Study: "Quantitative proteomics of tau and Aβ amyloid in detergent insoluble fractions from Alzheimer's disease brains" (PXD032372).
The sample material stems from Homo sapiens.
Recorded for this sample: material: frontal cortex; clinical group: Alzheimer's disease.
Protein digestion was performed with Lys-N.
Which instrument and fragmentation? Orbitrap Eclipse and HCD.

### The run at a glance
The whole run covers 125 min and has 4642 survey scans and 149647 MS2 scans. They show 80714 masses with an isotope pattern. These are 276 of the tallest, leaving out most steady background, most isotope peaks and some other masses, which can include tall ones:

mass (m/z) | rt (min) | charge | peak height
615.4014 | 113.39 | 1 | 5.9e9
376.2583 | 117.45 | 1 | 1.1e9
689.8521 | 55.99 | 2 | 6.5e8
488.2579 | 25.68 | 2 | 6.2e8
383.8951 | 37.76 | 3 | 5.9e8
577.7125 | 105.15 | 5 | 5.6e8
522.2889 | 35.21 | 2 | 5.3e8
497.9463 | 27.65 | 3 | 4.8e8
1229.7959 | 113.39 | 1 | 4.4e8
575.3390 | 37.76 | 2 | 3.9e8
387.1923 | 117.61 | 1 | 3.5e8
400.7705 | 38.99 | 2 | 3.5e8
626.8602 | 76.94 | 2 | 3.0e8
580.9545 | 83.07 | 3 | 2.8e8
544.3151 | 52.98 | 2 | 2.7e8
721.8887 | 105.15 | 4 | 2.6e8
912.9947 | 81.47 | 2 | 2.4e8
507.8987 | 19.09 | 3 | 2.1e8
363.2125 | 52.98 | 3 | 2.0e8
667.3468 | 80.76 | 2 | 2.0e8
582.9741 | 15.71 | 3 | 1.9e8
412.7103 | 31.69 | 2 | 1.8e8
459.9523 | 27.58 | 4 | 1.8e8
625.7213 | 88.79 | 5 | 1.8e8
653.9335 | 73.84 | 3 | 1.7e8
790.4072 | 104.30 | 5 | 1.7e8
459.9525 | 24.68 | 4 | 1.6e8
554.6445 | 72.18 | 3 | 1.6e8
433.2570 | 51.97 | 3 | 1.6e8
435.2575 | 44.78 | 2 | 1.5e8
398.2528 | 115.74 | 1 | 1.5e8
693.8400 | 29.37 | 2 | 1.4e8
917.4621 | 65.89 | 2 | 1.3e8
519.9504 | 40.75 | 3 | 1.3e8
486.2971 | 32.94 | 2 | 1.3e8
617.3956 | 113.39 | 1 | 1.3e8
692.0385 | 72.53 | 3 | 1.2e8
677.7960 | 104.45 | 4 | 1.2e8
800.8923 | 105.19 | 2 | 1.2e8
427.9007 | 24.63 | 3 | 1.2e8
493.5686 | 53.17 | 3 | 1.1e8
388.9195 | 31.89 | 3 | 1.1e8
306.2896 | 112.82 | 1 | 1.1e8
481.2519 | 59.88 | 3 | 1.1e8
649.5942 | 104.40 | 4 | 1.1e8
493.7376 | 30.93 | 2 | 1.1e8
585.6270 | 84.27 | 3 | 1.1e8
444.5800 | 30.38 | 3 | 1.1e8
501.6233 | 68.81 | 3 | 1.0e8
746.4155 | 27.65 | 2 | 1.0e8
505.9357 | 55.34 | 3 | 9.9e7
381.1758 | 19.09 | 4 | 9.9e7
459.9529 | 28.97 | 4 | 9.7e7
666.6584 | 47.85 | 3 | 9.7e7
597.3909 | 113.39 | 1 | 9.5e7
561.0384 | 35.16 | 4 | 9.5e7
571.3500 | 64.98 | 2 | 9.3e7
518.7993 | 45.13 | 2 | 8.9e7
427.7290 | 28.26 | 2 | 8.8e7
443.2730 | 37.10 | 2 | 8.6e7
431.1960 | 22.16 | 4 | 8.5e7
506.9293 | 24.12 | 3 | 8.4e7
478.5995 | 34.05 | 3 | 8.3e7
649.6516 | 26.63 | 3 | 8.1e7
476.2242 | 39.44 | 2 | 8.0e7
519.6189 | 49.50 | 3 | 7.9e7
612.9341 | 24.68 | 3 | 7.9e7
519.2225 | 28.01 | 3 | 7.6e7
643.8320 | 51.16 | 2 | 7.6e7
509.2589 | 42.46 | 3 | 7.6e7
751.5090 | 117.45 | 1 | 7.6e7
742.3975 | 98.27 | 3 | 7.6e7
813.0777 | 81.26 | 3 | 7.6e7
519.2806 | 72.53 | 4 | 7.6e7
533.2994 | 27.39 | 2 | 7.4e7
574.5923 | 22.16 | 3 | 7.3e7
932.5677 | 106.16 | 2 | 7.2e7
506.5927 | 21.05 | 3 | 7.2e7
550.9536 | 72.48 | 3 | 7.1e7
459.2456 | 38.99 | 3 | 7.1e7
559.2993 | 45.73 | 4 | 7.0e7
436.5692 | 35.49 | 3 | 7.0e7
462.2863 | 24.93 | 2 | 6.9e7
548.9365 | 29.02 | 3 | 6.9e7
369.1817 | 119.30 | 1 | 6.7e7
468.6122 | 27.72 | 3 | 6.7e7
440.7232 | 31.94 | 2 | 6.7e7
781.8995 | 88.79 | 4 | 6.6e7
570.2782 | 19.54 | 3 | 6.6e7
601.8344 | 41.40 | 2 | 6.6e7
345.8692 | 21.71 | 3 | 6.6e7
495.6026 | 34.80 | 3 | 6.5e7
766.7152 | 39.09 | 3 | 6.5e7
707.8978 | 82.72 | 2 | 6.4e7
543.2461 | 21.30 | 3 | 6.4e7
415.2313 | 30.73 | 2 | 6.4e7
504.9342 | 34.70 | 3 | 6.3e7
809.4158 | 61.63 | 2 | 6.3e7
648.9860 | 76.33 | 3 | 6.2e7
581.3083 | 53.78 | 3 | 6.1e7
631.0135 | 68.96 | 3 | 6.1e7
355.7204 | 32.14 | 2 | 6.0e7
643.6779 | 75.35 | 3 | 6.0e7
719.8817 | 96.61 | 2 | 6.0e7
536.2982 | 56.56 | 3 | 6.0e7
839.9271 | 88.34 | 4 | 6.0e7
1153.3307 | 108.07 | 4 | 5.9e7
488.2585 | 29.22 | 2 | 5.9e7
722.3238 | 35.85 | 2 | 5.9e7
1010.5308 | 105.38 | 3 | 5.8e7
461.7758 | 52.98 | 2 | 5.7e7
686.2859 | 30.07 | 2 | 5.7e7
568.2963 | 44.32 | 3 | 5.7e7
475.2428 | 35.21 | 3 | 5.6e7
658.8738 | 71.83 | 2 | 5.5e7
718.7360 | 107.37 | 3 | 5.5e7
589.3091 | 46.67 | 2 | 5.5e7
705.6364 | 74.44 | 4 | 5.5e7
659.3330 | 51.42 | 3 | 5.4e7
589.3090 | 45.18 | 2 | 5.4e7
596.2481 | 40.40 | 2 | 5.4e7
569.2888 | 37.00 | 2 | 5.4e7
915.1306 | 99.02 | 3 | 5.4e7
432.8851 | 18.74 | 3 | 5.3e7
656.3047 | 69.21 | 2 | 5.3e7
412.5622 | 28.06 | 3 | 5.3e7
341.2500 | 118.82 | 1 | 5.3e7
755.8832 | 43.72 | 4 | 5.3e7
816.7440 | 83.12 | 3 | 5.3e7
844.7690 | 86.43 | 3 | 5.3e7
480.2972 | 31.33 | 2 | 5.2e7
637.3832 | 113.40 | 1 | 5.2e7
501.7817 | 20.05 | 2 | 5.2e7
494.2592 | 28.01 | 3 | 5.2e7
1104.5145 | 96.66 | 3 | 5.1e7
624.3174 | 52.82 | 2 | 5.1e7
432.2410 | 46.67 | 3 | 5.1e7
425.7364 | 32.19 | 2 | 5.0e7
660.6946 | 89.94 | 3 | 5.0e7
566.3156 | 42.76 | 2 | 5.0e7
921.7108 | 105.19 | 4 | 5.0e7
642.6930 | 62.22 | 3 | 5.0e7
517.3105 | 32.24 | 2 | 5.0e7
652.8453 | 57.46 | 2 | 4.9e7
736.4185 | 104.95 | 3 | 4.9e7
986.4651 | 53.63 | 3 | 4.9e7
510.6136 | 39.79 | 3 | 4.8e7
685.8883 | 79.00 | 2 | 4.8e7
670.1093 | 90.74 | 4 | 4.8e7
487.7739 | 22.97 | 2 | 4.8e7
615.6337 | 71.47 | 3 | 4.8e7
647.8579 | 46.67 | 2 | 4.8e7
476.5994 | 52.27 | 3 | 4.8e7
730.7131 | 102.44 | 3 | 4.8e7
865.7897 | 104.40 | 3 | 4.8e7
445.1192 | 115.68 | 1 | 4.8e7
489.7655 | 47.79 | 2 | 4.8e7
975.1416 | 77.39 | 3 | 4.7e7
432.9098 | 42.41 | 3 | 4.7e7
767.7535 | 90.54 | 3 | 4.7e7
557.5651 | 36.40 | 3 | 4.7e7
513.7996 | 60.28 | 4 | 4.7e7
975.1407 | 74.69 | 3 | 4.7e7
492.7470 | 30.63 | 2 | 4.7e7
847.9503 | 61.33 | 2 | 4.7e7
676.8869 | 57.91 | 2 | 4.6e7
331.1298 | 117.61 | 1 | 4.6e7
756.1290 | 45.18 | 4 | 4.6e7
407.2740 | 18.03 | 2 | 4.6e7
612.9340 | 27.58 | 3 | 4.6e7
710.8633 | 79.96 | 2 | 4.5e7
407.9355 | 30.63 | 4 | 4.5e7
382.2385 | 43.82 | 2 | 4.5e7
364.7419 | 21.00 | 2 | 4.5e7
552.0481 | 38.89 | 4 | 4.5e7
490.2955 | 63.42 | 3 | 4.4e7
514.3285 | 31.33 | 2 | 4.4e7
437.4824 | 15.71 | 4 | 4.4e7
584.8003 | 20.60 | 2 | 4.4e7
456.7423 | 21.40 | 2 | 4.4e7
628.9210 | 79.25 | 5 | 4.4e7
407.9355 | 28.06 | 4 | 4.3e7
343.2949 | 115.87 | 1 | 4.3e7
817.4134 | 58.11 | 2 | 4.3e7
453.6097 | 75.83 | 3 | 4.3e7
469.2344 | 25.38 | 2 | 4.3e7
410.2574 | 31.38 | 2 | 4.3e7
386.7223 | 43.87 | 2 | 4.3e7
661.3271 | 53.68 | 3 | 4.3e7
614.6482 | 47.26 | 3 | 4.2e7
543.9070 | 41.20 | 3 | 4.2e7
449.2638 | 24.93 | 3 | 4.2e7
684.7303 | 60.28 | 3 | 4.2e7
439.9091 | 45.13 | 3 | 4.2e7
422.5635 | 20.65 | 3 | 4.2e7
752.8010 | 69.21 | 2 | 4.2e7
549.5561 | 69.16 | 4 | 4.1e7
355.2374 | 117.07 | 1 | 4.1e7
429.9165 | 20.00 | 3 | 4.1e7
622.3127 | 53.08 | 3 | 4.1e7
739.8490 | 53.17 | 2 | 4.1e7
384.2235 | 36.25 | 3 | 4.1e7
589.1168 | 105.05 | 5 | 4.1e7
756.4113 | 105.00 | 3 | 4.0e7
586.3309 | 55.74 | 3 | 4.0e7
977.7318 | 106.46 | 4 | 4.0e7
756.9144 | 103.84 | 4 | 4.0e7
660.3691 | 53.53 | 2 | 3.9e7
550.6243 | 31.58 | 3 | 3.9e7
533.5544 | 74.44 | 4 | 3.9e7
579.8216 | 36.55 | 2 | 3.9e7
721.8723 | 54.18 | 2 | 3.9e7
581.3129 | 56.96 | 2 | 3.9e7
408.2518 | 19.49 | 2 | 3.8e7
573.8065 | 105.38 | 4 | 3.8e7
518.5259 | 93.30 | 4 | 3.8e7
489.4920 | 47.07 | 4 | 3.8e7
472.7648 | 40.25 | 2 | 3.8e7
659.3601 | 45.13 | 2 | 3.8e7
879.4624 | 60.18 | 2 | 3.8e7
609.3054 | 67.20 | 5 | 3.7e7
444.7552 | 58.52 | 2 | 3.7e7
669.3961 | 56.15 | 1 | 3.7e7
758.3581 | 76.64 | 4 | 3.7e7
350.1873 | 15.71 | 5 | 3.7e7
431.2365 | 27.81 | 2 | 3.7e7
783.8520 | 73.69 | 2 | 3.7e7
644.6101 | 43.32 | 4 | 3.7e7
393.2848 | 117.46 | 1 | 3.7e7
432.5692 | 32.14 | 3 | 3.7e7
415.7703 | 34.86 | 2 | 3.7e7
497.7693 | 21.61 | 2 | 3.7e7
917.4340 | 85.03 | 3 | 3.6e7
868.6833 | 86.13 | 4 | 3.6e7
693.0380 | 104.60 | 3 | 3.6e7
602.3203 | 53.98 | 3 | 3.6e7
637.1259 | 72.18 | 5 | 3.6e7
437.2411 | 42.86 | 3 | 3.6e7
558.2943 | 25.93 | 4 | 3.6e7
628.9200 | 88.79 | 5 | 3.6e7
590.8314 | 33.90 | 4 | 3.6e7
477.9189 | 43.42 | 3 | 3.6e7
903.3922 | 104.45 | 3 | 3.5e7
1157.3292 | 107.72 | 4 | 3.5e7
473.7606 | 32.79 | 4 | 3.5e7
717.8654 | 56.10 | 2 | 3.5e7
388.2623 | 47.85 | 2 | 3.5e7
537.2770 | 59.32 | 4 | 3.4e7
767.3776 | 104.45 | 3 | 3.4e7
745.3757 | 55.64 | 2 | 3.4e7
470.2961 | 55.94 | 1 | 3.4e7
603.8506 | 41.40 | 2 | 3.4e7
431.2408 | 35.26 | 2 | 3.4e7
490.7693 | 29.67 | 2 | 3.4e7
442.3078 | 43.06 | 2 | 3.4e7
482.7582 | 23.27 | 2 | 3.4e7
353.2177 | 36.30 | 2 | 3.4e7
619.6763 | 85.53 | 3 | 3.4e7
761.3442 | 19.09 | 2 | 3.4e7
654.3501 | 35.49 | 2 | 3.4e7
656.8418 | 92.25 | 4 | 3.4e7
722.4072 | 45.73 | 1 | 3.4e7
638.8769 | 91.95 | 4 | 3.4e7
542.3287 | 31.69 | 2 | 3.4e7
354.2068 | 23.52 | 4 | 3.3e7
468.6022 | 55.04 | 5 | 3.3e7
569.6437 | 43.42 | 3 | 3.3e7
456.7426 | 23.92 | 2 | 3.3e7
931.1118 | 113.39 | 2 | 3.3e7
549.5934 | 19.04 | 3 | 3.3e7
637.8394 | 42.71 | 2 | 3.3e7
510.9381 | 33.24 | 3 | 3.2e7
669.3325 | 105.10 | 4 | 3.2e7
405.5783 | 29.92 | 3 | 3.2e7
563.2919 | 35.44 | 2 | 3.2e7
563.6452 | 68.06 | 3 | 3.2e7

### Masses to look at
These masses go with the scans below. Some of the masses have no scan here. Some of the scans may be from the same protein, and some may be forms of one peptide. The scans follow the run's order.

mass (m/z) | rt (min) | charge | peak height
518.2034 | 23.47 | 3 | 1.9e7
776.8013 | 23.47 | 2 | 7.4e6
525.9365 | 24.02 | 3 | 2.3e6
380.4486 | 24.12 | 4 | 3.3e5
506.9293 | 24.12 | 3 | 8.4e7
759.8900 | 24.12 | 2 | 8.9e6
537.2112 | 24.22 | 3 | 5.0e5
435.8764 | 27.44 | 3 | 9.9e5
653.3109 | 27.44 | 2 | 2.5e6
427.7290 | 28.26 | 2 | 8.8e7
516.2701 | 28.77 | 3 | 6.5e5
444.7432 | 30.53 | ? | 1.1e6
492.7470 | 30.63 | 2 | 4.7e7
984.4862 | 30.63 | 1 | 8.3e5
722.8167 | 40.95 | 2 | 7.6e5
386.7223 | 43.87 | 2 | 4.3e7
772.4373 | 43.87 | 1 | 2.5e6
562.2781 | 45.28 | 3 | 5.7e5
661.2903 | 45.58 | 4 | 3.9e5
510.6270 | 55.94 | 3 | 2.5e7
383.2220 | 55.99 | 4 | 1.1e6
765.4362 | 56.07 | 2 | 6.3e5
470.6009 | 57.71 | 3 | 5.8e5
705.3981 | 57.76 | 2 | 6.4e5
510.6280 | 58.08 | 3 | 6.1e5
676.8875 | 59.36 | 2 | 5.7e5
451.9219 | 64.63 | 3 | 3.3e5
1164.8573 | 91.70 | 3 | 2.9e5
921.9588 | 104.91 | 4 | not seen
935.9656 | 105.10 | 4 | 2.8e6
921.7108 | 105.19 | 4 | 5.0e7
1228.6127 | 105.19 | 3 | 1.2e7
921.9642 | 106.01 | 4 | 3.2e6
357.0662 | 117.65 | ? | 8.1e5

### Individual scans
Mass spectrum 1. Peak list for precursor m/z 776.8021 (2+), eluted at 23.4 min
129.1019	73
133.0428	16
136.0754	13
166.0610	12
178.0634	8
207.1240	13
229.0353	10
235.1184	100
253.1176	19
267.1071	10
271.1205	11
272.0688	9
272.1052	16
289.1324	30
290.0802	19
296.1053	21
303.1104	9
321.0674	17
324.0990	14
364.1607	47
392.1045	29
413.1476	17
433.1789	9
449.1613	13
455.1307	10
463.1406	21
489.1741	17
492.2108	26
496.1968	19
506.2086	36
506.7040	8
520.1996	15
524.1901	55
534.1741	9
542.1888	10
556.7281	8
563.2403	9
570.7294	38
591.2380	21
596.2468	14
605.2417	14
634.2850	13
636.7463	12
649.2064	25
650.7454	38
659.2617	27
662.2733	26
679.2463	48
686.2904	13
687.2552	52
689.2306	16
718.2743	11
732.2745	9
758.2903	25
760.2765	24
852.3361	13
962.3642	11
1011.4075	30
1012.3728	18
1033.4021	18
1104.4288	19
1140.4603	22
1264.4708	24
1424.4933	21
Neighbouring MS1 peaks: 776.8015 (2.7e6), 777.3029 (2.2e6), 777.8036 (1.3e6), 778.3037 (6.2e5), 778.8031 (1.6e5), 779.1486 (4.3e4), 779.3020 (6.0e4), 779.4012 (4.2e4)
Sequence: KC[Carbamidomethyl]C[Carbamidomethyl]AAADPHEC[Carbamidomethyl]YA, confident
From: Albumin (ALB, P02768)
Ions assigned:
133.0428 → immonium C(cam)
136.0754 → immonium Y
207.1240 → int. PH-CO
235.1184 → int. PH
253.1176 → y2+
267.1071 → int. HE
271.1205 → b2-H2O+
272.0688 → int. EC[Carbamidomethyl]-H2O
272.1052 → b2-NH3+
289.1324 → b2+
290.0802 → int. EC[Carbamidomethyl]
296.1053 → int. C[Carbamidomethyl]Y-CO
303.1104 → int. C[Carbamidomethyl]AA
321.0674 → int. C[Carbamidomethyl]C[Carbamidomethyl]
324.0990 → int. C[Carbamidomethyl]Y
364.1607 → int. PHE
392.1045 → int. C[Carbamidomethyl]C[Carbamidomethyl]A
413.1476 → y3+
449.1613 → b3+
463.1406 → int. C[Carbamidomethyl]C[Carbamidomethyl]AA
506.2086 → b9++
520.1996 → b4+
524.1901 → int. PHEC[Carbamidomethyl]
542.1888 → y4+
563.2403 → a5+
570.7294 → b10++
591.2380 → b5+
650.7454 → b11++
662.2733 → b6+
679.2463 → y5+
687.2552 → int. PHEC[Carbamidomethyl]Y
732.2745 → b12++
758.2903 → y6-H2O+
760.2765 → b7-NH3+
962.3642 → y8+
1011.4075 → b9+
1033.4021 → y9+
1104.4288 → y10+
1140.4603 → b10+
1264.4708 → y11+
1424.4933 → y12+

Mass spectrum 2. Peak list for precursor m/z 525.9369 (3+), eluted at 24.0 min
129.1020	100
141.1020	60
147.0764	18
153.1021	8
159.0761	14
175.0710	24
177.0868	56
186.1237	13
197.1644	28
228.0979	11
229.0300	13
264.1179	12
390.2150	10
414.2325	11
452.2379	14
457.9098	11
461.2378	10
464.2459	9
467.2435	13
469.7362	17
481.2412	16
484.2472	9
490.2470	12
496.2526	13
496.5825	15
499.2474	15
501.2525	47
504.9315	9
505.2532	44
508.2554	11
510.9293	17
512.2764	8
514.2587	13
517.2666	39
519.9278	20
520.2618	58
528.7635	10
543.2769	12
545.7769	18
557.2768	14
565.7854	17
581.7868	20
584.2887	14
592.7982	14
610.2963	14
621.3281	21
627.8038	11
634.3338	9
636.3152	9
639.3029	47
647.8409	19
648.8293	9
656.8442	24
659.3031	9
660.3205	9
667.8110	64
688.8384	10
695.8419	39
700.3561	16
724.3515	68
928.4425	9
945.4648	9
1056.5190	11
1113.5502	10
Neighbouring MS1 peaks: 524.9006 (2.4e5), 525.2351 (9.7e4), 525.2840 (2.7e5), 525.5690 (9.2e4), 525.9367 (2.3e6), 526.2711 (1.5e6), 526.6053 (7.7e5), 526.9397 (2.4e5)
Sequence: KLD[Carbamidomethyl]ELRDEGKASSA, possible or [Carbamidomethyl]-KLDELRDEGKASSA, unlikely or K[Carbamidomethyl]LDELRDEGKASSA, unlikely
From: Albumin (ALB, P02768), if the peptide is right
Ions assigned, taking the likeliest candidate:
159.0761 → y2-H2O+
177.0868 → y2+
264.1179 → y3+
414.2325 → b3+
464.2459 → b7++
508.2554 → y10-H2O++
514.2587 → int. ELRD
517.2666 → y10++
519.9278 → precursor-H2O+++
520.2618 → precursor-NH3+++
528.7635 → b8++
543.2769 → b4+
557.2768 → b9++
581.7868 → y11++
621.3281 → b10++
647.8409 → b11-H2O++
656.8442 → b11++
659.3031 → y12-NH3++
667.8110 → y12++
700.3561 → b12++
724.3515 → y13++
1056.5190 → b8+
1113.5502 → b9+

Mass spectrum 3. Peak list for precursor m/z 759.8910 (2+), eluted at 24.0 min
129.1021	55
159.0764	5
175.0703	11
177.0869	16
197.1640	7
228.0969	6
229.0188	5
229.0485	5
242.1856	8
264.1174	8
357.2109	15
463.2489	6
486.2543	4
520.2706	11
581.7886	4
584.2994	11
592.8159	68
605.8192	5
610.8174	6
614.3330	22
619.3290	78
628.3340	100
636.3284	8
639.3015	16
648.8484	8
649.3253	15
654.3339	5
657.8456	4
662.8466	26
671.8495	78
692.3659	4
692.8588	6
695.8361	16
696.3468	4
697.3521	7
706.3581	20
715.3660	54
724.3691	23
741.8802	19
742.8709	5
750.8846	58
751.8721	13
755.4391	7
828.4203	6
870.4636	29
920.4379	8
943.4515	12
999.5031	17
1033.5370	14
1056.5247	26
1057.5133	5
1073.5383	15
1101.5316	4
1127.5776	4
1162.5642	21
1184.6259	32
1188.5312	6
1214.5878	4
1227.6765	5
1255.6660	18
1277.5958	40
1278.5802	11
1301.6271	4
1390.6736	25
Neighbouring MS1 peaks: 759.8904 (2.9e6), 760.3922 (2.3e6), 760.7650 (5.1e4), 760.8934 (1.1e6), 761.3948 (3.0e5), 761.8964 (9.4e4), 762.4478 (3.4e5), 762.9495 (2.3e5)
Sequence: KLDELRDEGKASSA, confident
From: Albumin (ALB, P02768)
Ions assigned:
159.0764 → y2-H2O+
175.0703 → int. SS
177.0869 → y2+
242.1856 → b2+
264.1174 → y3+
357.2109 → b3+
463.2489 → y5+
486.2543 → b4+
520.2706 → y6+
581.7886 → y11++
584.2994 → b10-NH3++
592.8159 → b10++
619.3290 → b11-H2O++
628.3340 → b11++
639.3015 → y12++
662.8466 → b12-H2O++
671.8495 → b12++
695.8361 → y13++
706.3581 → b13-H2O++
715.3660 → b13++
750.8846 → precursor-H2O++
755.4391 → b6+
870.4636 → b7+
920.4379 → y9+
999.5031 → b8+
1033.5370 → y10+
1056.5247 → b9+
1162.5642 → y11+
1184.6259 → b10+
1255.6660 → b11+
1277.5958 → y12+
1390.6736 → y13+

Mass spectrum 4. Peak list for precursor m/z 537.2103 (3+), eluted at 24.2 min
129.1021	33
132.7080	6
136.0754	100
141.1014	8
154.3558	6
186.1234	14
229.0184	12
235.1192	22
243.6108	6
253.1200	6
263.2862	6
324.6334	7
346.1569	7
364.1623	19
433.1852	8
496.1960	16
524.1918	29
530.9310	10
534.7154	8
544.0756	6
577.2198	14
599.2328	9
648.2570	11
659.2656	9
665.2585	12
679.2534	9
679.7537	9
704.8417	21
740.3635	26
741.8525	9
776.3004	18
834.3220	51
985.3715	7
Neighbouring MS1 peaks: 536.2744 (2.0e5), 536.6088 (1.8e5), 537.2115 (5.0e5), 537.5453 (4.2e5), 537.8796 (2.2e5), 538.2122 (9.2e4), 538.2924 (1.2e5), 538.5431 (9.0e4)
Against scan 1, the neutral mass is about 57.02 Da heavier. Shared peaks include that scan's y2+ and y5+. Moved by the same mass, divided by the ion's charge: that scan's b2+ to 346.1569, b4+ to 577.2198, b5+ to 648.2570, b9++ to 534.7154, b10++ to 599.2328.
Sequence: [Carbamidomethyl]-KC[Carbamidomethyl]C[Carbamidomethyl]AAADPHEC[Carbamidomethyl]YA, likely or K[Carbamidomethyl]C[Carbamidomethyl]C[Carbamidomethyl]AAADPHEC[Carbamidomethyl]YA, unlikely
From: Albumin (ALB, P02768)
Ions assigned, taking the likeliest candidate:
136.0754 → immonium Y
186.1234 → b1+
235.1192 → int. PH
253.1200 → y2+
324.6334 → b5++
346.1569 → b2+
364.1623 → int. PHE
524.1918 → int. PHEC[Carbamidomethyl]
534.7154 → b9++
577.2198 → b4+
599.2328 → b10++
648.2570 → b5+
679.2534 → y5+
776.3004 → y6+
834.3220 → b7+

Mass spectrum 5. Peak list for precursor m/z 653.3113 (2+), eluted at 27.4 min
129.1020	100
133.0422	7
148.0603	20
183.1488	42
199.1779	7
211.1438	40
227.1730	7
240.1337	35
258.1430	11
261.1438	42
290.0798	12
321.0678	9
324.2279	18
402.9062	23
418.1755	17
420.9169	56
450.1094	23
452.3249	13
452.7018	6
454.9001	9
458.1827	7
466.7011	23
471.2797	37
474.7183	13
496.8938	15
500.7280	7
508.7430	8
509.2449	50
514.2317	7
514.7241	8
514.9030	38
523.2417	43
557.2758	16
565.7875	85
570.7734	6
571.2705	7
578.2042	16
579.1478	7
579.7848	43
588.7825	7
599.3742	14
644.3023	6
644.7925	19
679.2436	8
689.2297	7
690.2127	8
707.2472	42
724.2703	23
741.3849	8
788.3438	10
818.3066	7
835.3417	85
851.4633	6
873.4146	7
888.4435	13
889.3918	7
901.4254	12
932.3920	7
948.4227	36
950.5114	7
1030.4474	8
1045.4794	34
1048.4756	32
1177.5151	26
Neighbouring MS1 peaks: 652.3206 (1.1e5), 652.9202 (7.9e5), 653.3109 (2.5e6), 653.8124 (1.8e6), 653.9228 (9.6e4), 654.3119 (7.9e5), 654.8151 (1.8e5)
Sequence: KEC[Carbamidomethyl]C[Carbamidomethyl]EKPLLE, confident
From: Albumin (ALB, P02768)
Ions assigned:
133.0422 → immonium C(cam)
148.0603 → y1+
183.1488 → int. PL-CO
199.1779 → int. LL-CO
211.1438 → int. PL
227.1730 → int. LL
240.1337 → b2-H2O+
258.1430 → b2+
261.1438 → y2+
290.0798 → int. EC[Carbamidomethyl]
321.0678 → int. C[Carbamidomethyl]C[Carbamidomethyl]
324.2279 → int. PLL
418.1755 → b3+
450.1094 → int. EC[Carbamidomethyl]C[Carbamidomethyl]
452.3249 → int. KPLL
458.1827 → b7-NH3++
466.7011 → b7++
471.2797 → y4+
514.2317 → b8-H2O++
514.7241 → b8-NH3++
523.2417 → b8++
570.7734 → b9-H2O++
571.2705 → b9-NH3++
578.2042 → b4+
579.1478 → int. EC[Carbamidomethyl]C[Carbamidomethyl]E
579.7848 → b9++
599.3742 → y5+
644.3023 → precursor-H2O++
644.7925 → precursor-NH3++
689.2297 → b5-H2O+
707.2472 → b5+
818.3066 → b6-NH3+
835.3417 → b6+
888.4435 → y7+
932.3920 → b7+
1045.4794 → b8+
1048.4756 → y8+
1177.5151 → y9+

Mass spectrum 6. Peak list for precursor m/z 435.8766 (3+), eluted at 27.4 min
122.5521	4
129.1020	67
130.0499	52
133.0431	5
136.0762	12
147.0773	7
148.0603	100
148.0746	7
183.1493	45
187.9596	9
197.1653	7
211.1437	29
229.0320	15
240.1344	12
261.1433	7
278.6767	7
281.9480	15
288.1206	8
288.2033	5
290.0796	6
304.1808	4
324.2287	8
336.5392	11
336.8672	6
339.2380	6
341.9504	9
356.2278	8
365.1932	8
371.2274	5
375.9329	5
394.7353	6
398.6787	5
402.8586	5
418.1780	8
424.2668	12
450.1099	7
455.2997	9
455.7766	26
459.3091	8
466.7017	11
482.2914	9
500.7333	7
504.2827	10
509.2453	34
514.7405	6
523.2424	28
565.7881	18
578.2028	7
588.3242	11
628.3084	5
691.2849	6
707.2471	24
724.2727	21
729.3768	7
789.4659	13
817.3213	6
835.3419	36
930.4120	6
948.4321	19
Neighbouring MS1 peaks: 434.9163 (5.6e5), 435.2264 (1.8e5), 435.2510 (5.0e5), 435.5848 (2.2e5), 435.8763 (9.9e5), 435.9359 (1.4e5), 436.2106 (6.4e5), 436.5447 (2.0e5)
Same neutral mass as scan 5, at another charge and at about the same time. Shared peaks include scan 5's b3+, b4+, b5+, b6+, b7++, b8++, y1+ and y2+.
Sequence: KEC[Carbamidomethyl]C[Carbamidomethyl]EKPLLE, confident
From: Albumin (ALB, P02768)
Ions assigned:
130.0499 → y1-H2O+
133.0431 → immonium C(cam)
148.0603 → y1+
240.1344 → b2-H2O+
261.1433 → y2+
324.2287 → int. PLL
339.2380 → int. KPL
418.1780 → b3+
450.1099 → int. EC[Carbamidomethyl]C[Carbamidomethyl]
466.7017 → b7++
523.2424 → b8++
578.2028 → b4+
707.2471 → b5+
835.3419 → b6+

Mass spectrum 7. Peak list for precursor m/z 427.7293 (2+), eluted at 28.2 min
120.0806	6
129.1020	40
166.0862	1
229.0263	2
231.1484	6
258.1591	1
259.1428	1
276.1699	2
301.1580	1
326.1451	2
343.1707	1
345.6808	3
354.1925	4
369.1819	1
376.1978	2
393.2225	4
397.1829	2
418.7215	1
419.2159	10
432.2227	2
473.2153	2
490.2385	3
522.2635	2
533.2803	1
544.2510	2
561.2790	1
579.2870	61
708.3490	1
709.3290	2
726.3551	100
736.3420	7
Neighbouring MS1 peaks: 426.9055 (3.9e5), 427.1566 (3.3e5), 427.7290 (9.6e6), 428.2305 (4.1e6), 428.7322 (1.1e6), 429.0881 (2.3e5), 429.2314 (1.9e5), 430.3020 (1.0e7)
Sequence: KFGERAF, confident
From: Albumin (ALB, P02768)
Ions assigned:
120.0806 → immonium F
166.0862 → y1+
258.1591 → b2-H2O+
259.1428 → b2-NH3+
276.1699 → b2+
301.1580 → b5-NH3++
343.1707 → int. GER
376.1978 → y3-NH3+
393.2225 → y3+
418.7215 → precursor-H2O++
419.2159 → precursor-NH3++
490.2385 → int. FGER
522.2635 → y4+
561.2790 → y5-H2O+
579.2870 → y5+
708.3490 → y6-H2O+
709.3290 → y6-NH3+
726.3551 → y6+

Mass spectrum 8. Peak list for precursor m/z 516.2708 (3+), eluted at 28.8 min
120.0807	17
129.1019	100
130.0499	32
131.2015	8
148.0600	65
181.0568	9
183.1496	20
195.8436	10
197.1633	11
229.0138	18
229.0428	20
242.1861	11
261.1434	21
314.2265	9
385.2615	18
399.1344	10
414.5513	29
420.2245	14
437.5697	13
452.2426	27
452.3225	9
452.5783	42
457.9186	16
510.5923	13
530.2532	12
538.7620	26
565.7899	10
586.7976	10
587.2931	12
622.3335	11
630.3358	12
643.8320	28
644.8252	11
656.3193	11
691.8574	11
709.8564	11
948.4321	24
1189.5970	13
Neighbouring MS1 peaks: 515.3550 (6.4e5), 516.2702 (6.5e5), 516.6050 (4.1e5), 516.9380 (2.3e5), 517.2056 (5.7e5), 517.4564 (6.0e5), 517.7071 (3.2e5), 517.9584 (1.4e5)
Relative to scan 5, the neutral mass is about 241.18 Da heavier. Recurring here: that scan's y1+ and y2+. Moved by the same mass, divided by the ion's charge: scan 5's b5+ to 948.4321 (b7+ here), b7++ to 587.2931 (b9++ here), b8++ to 643.8320 (b10++ here).
Sequence: KLKEC[Carbamidomethyl]C[Carbamidomethyl]EKPLLE, confident
From: Albumin (ALB, P02768)
Ions assigned:
130.0499 → y1-H2O+
148.0600 → y1+
242.1861 → b2+
261.1434 → y2+
452.3225 → int. KPLL
510.5923 → precursor-NH3+++
530.2532 → b8-NH3++
538.7620 → b8++
587.2931 → b9++
643.8320 → b10++
691.8574 → b11-NH3++
709.8564 → y11++
948.4321 → b7+

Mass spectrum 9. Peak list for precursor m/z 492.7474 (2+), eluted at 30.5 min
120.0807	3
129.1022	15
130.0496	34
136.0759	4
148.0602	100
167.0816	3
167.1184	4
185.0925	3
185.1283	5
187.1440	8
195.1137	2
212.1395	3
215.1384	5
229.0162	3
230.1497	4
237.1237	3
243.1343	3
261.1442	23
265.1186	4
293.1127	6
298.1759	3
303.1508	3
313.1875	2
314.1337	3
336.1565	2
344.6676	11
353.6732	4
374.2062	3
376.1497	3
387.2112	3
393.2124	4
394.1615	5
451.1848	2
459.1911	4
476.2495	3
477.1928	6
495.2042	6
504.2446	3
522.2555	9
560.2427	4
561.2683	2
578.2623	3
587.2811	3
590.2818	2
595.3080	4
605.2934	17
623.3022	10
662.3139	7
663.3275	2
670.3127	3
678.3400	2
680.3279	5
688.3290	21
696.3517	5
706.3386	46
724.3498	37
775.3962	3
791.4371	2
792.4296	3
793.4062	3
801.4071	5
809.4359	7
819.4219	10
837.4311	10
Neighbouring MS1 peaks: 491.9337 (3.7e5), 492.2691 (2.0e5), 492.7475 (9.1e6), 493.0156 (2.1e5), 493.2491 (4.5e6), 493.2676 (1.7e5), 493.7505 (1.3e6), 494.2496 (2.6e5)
Sequence: KTYETTLE, confident
From: Albumin (ALB, P02768)
Ions assigned:
130.0496 → y1-H2O+
136.0759 → immonium Y
148.0602 → y1+
187.1440 → int. TL-CO
212.1395 → b2-H2O+
215.1384 → int. TL
230.1497 → b2+
237.1237 → int. TY-CO
243.1343 → y2-H2O+
261.1442 → y2+
265.1186 → int. TY
293.1127 → int. YE
303.1508 → b5-H2O++
353.6732 → b6-H2O++
376.1497 → int. TYE-H2O
393.2124 → b3+
394.1615 → int. TYE
495.2042 → int. TYET
504.2446 → b4-H2O+
522.2555 → b4+
595.3080 → a5+
605.2934 → b5-H2O+
623.3022 → b5+
696.3517 → a6+
706.3386 → b6-H2O+
724.3498 → b6+
809.4359 → a7+
819.4219 → b7-H2O+
837.4311 → b7+

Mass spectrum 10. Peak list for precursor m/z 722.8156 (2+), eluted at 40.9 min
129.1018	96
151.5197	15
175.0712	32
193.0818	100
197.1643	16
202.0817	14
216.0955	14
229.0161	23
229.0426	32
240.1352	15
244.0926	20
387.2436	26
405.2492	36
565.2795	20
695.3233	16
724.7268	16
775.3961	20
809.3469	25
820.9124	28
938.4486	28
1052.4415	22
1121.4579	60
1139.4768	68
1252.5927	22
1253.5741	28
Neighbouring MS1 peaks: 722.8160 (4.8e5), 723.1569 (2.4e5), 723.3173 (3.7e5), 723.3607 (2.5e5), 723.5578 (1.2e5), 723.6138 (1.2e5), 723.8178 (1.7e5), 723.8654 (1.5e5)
Sequence: KYIC[Carbamidomethyl]EN[Deamidated]QDSISS, probable
From: Albumin (ALB, P02768)
Ions assigned:
175.0712 → y2-H2O+
193.0818 → y2+
216.0955 → int. N[Deamidated]Q-CO
244.0926 → int. N[Deamidated]Q
387.2436 → b3-H2O+
405.2492 → b3+
565.2795 → b4+
809.3469 → b6+
1052.4415 → b8+
1121.4579 → b9-H2O+
1139.4768 → b9+

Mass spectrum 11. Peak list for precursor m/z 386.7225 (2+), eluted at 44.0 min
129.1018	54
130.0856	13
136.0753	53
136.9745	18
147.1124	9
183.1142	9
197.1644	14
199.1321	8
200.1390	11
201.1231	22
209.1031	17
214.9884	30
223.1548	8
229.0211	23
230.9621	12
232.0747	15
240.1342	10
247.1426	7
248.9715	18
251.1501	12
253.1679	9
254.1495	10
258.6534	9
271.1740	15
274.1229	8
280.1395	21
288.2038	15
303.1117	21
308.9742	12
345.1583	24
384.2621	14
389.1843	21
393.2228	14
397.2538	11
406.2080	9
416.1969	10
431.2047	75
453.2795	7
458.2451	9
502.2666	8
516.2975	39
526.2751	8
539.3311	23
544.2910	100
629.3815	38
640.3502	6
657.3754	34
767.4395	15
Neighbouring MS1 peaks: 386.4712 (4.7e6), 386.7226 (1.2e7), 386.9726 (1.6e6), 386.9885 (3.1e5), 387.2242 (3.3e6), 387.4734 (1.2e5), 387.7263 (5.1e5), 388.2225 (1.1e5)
Sequence: KAAC[Carbamidomethyl]LLP, probable
From: Albumin (ALB, P02768)
Ions assigned:
183.1142 → b2-NH3+
200.1390 → b2+
253.1679 → b3-H2O+
254.1495 → b3-NH3+
271.1740 → b3+
303.1117 → int. AAC[Carbamidomethyl]
345.1583 → int. AC[Carbamidomethyl]L
416.1969 → int. AAC[Carbamidomethyl]L
431.2047 → b4+
458.2451 → int. AC[Carbamidomethyl]LL
502.2666 → y4+
516.2975 → a5+
526.2751 → b5-H2O+
544.2910 → b5+
629.3815 → a6+
640.3502 → b6-NH3+
657.3754 → b6+

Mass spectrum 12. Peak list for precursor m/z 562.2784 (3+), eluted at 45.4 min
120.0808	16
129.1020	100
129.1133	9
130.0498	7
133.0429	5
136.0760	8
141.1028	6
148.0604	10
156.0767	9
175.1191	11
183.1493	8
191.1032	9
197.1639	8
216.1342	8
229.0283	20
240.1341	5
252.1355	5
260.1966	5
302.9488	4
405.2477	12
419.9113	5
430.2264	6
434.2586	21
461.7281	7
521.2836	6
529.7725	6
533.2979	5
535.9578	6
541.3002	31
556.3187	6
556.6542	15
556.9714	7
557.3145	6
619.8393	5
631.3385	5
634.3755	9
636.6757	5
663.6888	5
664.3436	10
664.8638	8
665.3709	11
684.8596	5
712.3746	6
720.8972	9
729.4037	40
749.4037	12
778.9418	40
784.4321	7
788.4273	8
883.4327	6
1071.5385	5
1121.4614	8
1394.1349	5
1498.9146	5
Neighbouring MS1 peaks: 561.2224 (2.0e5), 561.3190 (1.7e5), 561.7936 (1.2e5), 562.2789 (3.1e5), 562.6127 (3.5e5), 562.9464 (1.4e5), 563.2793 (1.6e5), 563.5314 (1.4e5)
Sequence: KYIC[Carbamidomethyl]ENQDSISSKL, probable
From: Albumin (ALB, P02768)
Ions assigned:
133.0429 → immonium C(cam)
136.0760 → immonium Y
260.1966 → y2+
405.2477 → b3+
430.2264 → y8-H2O++
434.2586 → y4+
634.3755 → y6+
749.4037 → y7+
1121.4614 → b9-NH3+

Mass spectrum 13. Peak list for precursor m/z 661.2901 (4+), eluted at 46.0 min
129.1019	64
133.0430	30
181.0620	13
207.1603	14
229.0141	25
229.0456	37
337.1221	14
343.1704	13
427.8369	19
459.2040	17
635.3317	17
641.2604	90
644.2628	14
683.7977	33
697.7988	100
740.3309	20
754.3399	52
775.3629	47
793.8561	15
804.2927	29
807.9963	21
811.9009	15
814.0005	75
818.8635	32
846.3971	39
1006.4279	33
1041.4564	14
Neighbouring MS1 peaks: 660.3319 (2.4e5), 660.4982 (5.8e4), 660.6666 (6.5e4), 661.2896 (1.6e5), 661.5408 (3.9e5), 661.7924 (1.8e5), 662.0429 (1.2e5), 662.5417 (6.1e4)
Sequence: KVHTEC[Carbamidomethyl]C[Carbamidomethyl]H[Carbamidomethyl]GDLLEC[Carbamidomethyl]ADDRADLA, unlikely or KVH[Carbamidomethyl]TEC[Carbamidomethyl]C[Carbamidomethyl]HGDLLEC[Carbamidomethyl]ADDRADLA, unlikely or KVHTEC[Carbamidomethyl]C[Carbamidomethyl]HGD[Carbamidomethyl]LLEC[Carbamidomethyl]ADDRADLA, unlikely
From: Albumin (ALB, P02768), if the peptide is right
Ions assigned, taking the likeliest candidate:
133.0430 → immonium C(cam)
343.1704 → int. DRA
427.8369 → b10+++
641.2604 → b10++
697.7988 → b11++
754.3399 → b12++
775.3629 → y7+
814.0005 → b20+++
818.8635 → b13++
846.3971 → y8+
1006.4279 → y9+

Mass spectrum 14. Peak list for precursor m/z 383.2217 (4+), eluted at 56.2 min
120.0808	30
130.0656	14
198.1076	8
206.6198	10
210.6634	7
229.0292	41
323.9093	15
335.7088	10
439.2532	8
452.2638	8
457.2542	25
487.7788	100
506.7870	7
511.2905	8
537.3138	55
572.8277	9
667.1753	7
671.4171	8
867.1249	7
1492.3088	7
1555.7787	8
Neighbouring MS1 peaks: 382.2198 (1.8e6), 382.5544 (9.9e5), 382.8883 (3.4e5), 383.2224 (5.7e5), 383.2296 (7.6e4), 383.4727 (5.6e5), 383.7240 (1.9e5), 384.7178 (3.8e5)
Sequence: KAWAVARLSQRFP, probable
From: Albumin (ALB, P02768)
Ions assigned:
120.0808 → immonium F
452.2638 → y7++
457.2542 → b4+
487.7788 → y8++
537.3138 → y9++
572.8277 → y10++

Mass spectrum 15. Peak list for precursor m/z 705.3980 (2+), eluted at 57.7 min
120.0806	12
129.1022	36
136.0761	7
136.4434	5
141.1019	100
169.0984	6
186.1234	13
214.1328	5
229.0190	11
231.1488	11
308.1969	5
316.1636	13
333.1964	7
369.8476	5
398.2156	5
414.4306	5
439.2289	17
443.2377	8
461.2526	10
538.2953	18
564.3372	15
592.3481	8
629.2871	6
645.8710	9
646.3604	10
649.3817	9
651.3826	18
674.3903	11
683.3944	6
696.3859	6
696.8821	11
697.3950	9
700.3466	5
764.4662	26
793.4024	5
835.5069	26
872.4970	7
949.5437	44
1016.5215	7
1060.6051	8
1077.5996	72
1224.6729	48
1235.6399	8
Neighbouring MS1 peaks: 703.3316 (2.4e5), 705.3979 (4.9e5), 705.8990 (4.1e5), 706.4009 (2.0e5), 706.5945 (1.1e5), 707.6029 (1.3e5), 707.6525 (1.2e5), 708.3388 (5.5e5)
Sequence: [Carbamidomethyl]-KFQNALLVRYT, probable
From: Albumin (ALB, P02768)
Ions assigned:
120.0806 → immonium F
136.0761 → immonium Y
186.1234 → b1+
316.1636 → b2-NH3+
333.1964 → b2+
439.2289 → y3+
443.2377 → b3-H2O+
461.2526 → b3+
538.2953 → y4+
564.3372 → b9++
645.8710 → b10++
651.3826 → y5+
696.3859 → precursor-H2O++
696.8821 → precursor-NH3++
764.4662 → y6+
835.5069 → y7+
872.4970 → b7+
949.5437 → y8+
1077.5996 → y9+
1224.6729 → y10+

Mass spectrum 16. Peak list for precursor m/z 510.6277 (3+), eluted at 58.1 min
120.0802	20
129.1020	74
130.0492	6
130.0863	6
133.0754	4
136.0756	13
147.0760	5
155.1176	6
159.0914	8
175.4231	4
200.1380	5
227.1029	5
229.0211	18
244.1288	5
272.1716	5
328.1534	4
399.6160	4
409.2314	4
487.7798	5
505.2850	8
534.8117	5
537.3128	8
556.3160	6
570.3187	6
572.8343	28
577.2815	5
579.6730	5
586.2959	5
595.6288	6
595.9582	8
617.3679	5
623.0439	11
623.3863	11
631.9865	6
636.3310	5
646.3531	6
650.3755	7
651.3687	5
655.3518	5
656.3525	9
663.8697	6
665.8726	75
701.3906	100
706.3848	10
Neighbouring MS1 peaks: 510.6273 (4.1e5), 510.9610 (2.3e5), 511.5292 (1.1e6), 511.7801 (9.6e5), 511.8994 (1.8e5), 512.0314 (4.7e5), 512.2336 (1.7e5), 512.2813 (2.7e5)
Same neutral mass as scan 14, at another charge, but 2 min later. The peaks in common include scan 14's y8++, y9++ and y10++.
Sequence: KAWAVARLSQRFP, probable
From: Albumin (ALB, P02768)
Ions assigned:
120.0802 → immonium F
159.0914 → immonium W
200.1380 → b2+
487.7798 → y8++
537.3128 → y9++
556.3160 → b5+
572.8343 → y10++
665.8726 → y11++
701.3906 → y12++

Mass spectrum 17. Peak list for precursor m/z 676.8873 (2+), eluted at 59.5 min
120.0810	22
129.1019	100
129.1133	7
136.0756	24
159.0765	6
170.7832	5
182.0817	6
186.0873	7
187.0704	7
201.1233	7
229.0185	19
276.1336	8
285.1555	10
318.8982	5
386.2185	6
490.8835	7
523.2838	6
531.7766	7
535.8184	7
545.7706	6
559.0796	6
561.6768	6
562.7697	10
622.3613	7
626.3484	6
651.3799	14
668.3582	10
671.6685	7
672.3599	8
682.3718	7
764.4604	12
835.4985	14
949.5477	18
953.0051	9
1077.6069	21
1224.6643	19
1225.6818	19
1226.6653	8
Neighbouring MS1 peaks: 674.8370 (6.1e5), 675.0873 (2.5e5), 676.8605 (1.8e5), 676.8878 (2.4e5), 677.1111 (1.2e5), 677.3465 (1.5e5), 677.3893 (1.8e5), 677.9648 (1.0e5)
Relative to scan 15, this peptide measures about 57.02 Da lighter. Recurring here: that scan's y5+, y6+, y7+, y8+, y9+ and y10+. Shifted by that mass, divided by the ion's charge: that scan's b9++ to 535.8184.
Sequence: KFQNALLVRYT, confident
From: Albumin (ALB, P02768)
Ions assigned:
120.0810 → immonium F
129.1133 → immonium R
136.0756 → immonium Y
386.2185 → b3-H2O+
535.8184 → b9++
651.3799 → y5+
764.4604 → y6+
835.4985 → y7+
949.5477 → y8+
1077.6069 → y9+
1224.6643 → y10+

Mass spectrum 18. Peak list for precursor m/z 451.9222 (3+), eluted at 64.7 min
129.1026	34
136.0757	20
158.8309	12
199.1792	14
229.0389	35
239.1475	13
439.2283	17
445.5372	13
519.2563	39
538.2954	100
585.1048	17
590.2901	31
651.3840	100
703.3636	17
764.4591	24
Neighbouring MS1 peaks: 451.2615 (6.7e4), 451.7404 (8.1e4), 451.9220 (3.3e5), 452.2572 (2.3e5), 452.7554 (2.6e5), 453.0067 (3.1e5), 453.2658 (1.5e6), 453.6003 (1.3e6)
Against scan 15, this peptide measures about 56.04 Da lighter. The peaks in common include that scan's y3+, y4+, y5+ and y6+.
Sequence: KFQN[Deamidated]ALLVRYT, likely or KFQ[Deamidated]NALLVRYT, unlikely
From: Albumin (ALB, P02768)
Ions assigned, taking the likeliest candidate:
136.0757 → immonium Y
439.2283 → y3+
519.2563 → b4+
538.2954 → y4+
590.2901 → b5+
651.3840 → y5+
703.3636 → b6+
764.4591 → y6+

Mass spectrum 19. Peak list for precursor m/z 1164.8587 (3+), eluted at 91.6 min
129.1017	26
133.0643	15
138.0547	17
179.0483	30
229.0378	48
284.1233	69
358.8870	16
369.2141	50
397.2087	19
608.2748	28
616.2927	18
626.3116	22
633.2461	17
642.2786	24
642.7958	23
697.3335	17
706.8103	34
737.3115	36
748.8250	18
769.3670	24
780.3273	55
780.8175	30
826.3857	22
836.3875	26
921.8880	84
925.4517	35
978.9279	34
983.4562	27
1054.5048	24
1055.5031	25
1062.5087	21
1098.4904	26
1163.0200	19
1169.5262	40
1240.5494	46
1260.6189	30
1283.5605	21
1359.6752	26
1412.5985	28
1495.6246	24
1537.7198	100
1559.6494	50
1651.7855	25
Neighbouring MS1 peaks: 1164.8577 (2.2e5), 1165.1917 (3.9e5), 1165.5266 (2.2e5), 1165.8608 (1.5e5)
Sequence: KSHC[Carbamidomethyl]IAEVENDEM[Oxidation]PADLPSLAADFVESKDVC[Carbamidomethyl], confident
From: Albumin (ALB, P02768)
Ions assigned:
179.0483 → y1+
284.1233 → int. PAD
369.2141 → int. PSLA
397.2087 → int. PADL
608.2748 → y5+
626.3116 → b5+
642.2786 → b11++
697.3335 → b6+
706.8103 → b12++
737.3115 → y6+
769.3670 → y14++
780.3273 → b13++
826.3857 → b7+
836.3875 → y7+
921.8880 → b16++
925.4517 → b8+
983.4562 → y8+
1054.5048 → b9+
1055.5031 → b9+ isotope
1098.4904 → y9+
1163.0200 → y21++
1169.5262 → y10+
1240.5494 → y11+
1283.5605 → b11+
1412.5985 → b12+
1537.7198 → y14+
1559.6494 → b13+

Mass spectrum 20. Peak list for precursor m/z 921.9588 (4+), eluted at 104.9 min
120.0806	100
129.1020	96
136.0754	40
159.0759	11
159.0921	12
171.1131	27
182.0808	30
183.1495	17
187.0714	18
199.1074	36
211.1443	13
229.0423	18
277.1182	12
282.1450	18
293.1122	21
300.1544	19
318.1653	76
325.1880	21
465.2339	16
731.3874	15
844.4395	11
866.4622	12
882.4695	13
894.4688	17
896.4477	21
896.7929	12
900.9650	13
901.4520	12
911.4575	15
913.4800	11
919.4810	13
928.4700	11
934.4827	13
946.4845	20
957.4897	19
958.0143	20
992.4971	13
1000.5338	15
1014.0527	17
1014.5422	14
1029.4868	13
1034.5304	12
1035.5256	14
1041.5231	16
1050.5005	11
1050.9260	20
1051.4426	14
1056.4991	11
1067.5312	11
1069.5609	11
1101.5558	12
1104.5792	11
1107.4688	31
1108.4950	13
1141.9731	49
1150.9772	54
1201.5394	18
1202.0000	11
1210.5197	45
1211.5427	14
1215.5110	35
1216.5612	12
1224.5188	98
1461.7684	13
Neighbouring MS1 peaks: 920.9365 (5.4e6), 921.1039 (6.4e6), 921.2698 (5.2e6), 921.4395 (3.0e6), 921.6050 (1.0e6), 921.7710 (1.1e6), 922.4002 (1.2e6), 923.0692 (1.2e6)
Sequence: KVFDEFKPLVEEPQ[Deamidated]NLIKQNC[Carbamidomethyl]ELFEQLGEY, unlikely or KVFDEFKPLVEEPQN[Deamidated]LIKQNC[Carbamidomethyl]ELFEQLGEY, unlikely or KVFDEFKPLVEEPQNLIKQN[Deamidated]C[Carbamidomethyl]ELFEQLGEY, unlikely or KVFDEFKPLVEEPQNLIKQNC[Carbamidomethyl]ELFEQ[Deamidated]LGEY, unlikely
From: Albumin (ALB, P02768), if the peptide is right
Ions assigned, taking the likeliest candidate:
120.0806 → immonium F
136.0754 → immonium Y
182.0808 → y1+
211.1443 → b2-NH3+
282.1450 → int. LGE-H2O
293.1122 → y2-H2O+
300.1544 → int. LGE
731.3874 → b12++
844.4395 → b14++
894.4688 → b7+
896.4477 → b22+++
901.4520 → b15++
958.0143 → b16++
1014.5422 → b17++
1069.5609 → b18-H2O++
1461.7684 → b12+

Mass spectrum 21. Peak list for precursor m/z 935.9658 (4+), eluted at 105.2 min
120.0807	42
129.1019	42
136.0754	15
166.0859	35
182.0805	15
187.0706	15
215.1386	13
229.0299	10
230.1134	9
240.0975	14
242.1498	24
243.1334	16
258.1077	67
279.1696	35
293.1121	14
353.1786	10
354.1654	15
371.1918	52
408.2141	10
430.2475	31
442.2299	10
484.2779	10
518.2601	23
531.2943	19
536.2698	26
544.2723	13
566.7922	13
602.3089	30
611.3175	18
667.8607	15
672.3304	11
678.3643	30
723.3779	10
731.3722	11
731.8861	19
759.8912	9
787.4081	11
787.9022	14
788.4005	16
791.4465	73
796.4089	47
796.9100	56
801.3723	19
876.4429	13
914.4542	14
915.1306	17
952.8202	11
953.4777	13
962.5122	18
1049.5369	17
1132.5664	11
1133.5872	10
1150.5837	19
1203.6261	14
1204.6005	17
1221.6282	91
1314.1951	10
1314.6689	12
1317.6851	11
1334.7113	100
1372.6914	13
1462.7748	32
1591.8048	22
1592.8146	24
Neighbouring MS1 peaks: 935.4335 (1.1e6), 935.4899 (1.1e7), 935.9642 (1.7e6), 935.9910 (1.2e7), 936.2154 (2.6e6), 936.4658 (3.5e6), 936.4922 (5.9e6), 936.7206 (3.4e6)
Sequence: KVFD[Carbamidomethyl]EFKPLVEEPQNLIKQNC[Carbamidomethyl]ELFEQLGEY, unlikely or KVFDEFK[Carbamidomethyl]PLVEEPQNLIKQNC[Carbamidomethyl]ELFEQLGEY, unlikely or KVFDE[Carbamidomethyl]FKPLVEEPQNLIKQNC[Carbamidomethyl]ELFEQLGEY, unlikely or KVFDEFKPLVEE[Carbamidomethyl]PQNLIKQNC[Carbamidomethyl]ELFEQLGEY, unlikely
From: Albumin (ALB, P02768), if the peptide is right
Ions assigned, taking the likeliest candidate:
120.0807 → immonium F
136.0754 → immonium Y
182.0805 → y1+
293.1121 → y2-H2O+
759.8912 → b12++
915.1306 → b22+++
952.8202 → b23+++
1372.6914 → b11-NH3+

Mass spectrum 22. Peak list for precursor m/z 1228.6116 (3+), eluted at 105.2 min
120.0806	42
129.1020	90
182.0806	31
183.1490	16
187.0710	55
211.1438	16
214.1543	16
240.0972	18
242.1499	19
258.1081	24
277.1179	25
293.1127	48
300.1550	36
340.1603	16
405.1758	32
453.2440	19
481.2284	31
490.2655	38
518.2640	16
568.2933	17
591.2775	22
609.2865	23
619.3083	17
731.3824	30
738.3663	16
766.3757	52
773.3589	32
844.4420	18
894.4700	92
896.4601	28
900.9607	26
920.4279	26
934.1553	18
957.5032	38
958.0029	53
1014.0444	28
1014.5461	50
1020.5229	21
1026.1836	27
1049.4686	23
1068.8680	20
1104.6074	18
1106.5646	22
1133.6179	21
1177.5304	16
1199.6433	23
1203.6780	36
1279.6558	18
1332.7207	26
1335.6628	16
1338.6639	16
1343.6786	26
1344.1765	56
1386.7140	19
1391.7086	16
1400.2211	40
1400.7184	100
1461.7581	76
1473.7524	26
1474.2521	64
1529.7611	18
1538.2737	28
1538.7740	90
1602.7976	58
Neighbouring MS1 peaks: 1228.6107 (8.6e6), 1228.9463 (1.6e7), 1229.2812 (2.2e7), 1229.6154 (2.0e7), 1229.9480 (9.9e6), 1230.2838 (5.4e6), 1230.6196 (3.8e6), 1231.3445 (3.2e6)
Sequence: KVFDEFKPLVEEPQNLIKQNC[Carbamidomethyl]ELFEQLGEY, confident
From: Albumin (ALB, P02768)
Ions assigned:
120.0806 → immonium F
182.0806 → y1+
187.0710 → int. GE
211.1438 → b2-NH3+
214.1543 → int. QL-CO
240.0972 → int. EQ-H2O
242.1499 → int. QL
258.1081 → int. EQ
277.1179 → int. EF
293.1127 → y2-H2O+
300.1550 → int. LGE
340.1603 → int. PQN
405.1758 → int. FEQ
453.2440 → int. PQNL
481.2284 → y4+
490.2655 → b4+
518.2640 → int. LFEQ
568.2933 → int. PLVEE
591.2775 → y5-H2O+
609.2865 → y5+
619.3083 → b5+
731.3824 → b12++
766.3757 → b6+
894.4700 → b7+
900.9607 → b15++
957.5032 → b16++
958.0029 → b16++ isotope
1014.0444 → b17++
1014.5461 → b17++ isotope
1104.6074 → b9+
1133.6179 → b19-NH3++
1203.6780 → b10+
1332.7207 → b11+
1343.6786 → b22++
1344.1765 → b22++ isotope
1391.7086 → b23-NH3++
1400.2211 → b23++
1400.7184 → b23++ isotope
1461.7581 → b12+
1473.7524 → b24++
1474.2521 → b24++ isotope
1529.7611 → b25-NH3++
1538.2737 → b25++
1538.7740 → b25++ isotope

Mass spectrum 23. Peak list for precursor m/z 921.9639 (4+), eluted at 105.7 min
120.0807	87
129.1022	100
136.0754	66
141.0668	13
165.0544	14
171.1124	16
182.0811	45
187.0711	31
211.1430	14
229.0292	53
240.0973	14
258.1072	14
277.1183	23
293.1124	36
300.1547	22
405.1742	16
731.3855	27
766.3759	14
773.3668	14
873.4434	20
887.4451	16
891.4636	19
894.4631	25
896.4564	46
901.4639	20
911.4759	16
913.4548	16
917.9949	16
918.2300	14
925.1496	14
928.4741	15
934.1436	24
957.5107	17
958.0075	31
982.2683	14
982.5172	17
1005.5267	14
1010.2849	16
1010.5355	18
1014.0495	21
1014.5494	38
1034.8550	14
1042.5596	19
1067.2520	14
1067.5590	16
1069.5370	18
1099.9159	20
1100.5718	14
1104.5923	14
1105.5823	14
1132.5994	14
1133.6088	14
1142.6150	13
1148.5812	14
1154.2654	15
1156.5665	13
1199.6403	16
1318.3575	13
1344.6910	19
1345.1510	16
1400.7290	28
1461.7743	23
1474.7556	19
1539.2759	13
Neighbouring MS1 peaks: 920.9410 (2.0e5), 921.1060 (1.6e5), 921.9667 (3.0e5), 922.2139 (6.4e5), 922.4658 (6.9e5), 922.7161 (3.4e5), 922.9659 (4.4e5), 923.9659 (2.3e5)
Sequence: KVFDEFKPLVEEPQN[Deamidated]LIKQNC[Carbamidomethyl]ELFEQLGEY, unlikely or KVFDEFKPLVEEPQNLIKQNC[Carbamidomethyl]ELFEQLGEY via the M+1 peak, unlikely or KVFDEFKPLVEEPQ[Deamidated]NLIKQNC[Carbamidomethyl]ELFEQLGEY, unlikely or KVFDEFKPLVEEPQNLIKQN[Deamidated]C[Carbamidomethyl]ELFEQLGEY, unlikely
From: Albumin (ALB, P02768), if the peptide is right
Ions assigned, taking the likeliest candidate:
120.0807 → immonium F
136.0754 → immonium Y
171.1124 → int. LG
182.0811 → y1+
187.0711 → int. GE
211.1430 → b2-NH3+
240.0973 → int. EQ-H2O
258.1072 → int. EQ
277.1183 → int. EF
293.1124 → y2-H2O+
300.1547 → int. LGE
731.3855 → b12++
766.3759 → b6+
894.4631 → b7+
896.4564 → b22+++
901.4639 → b15++
934.1436 → b23+++
958.0075 → b16++
1005.5267 → b17-H2O++
1014.5494 → b17++
1104.5923 → b9+
1133.6088 → b19-H2O++
1142.6150 → b19++
1199.6403 → b20++
1400.7290 → b23++
1461.7743 → b12+

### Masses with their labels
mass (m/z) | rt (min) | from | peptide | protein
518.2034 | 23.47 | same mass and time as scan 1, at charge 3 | KC[Carbamidomethyl]C[Carbamidomethyl]AAADPHEC[Carbamidomethyl]YA | ALB
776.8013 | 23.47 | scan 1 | KC[Carbamidomethyl]C[Carbamidomethyl]AAADPHEC[Carbamidomethyl]YA | ALB
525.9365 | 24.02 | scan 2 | KLD[Carbamidomethyl]ELRDEGKASSA (only a guess) | ALB, if the peptide is right
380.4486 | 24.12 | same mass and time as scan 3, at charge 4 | KLDELRDEGKASSA | ALB
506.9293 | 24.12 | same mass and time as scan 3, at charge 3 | KLDELRDEGKASSA | ALB
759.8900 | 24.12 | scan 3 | KLDELRDEGKASSA | ALB
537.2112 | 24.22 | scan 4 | [Carbamidomethyl]-KC[Carbamidomethyl]C[Carbamidomethyl]AAADPHEC[Carbamidomethyl]YA (site uncertain) | ALB
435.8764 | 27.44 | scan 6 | KEC[Carbamidomethyl]C[Carbamidomethyl]EKPLLE | ALB
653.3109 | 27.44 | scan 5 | KEC[Carbamidomethyl]C[Carbamidomethyl]EKPLLE | ALB
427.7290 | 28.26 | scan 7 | KFGERAF | ALB
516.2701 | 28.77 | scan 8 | KLKEC[Carbamidomethyl]C[Carbamidomethyl]EKPLLE | ALB
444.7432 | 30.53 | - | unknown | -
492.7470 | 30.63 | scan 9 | KTYETTLE | ALB
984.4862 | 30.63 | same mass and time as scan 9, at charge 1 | KTYETTLE | ALB
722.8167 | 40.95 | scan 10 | KYIC[Carbamidomethyl]EN[Deamidated]QDSISS | ALB
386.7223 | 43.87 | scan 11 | KAAC[Carbamidomethyl]LLP | ALB
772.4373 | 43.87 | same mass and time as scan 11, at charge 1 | KAAC[Carbamidomethyl]LLP | ALB
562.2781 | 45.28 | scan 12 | KYIC[Carbamidomethyl]ENQDSISSKL | ALB
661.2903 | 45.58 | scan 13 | KVHTEC[Carbamidomethyl]C[Carbamidomethyl]H[Carbamidomethyl]GDLLEC[Carbamidomethyl]ADDRADLA (only a guess) | ALB, if the peptide is right
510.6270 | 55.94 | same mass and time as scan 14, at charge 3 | KAWAVARLSQRFP | ALB
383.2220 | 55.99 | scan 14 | KAWAVARLSQRFP | ALB
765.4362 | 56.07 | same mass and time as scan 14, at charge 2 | KAWAVARLSQRFP | ALB
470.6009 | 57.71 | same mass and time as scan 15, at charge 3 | [Carbamidomethyl]-KFQNALLVRYT | ALB
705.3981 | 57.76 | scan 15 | [Carbamidomethyl]-KFQNALLVRYT | ALB
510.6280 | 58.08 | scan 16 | KAWAVARLSQRFP | ALB
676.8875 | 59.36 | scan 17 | KFQNALLVRYT | ALB
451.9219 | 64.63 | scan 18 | KFQN[Deamidated]ALLVRYT (site uncertain) | ALB
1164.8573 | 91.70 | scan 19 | KSHC[Carbamidomethyl]IAEVENDEM[Oxidation]PADLPSLAADFVESKDVC[Carbamidomethyl] | ALB
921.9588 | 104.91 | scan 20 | KVFDEFKPLVEEPQ[Deamidated]NLIKQNC[Carbamidomethyl]ELFEQLGEY (only a guess) | ALB, if the peptide is right
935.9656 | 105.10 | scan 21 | KVFD[Carbamidomethyl]EFKPLVEEPQNLIKQNC[Carbamidomethyl]ELFEQLGEY (only a guess) | ALB, if the peptide is right
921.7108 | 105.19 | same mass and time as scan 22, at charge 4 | KVFDEFKPLVEEPQNLIKQNC[Carbamidomethyl]ELFEQLGEY | ALB
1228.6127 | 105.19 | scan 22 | KVFDEFKPLVEEPQNLIKQNC[Carbamidomethyl]ELFEQLGEY | ALB
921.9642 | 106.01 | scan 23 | KVFDEFKPLVEEPQN[Deamidated]LIKQNC[Carbamidomethyl]ELFEQLGEY (only a guess) | ALB, if the peptide is right
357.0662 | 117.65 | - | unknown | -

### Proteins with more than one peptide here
- Scans 1, 3, 4, 5, 6, 7, 8, 9, 10, 11, 12, 14, 15, 16, 17, 18, 19 and 22: 13 peptides of Albumin (ALB, P02768). These scans cover residues 198-218, 229-248, 286-340 and 375-436 of its 609 residues. Scans 2, 13, 20, 21 and 23 may belong here too.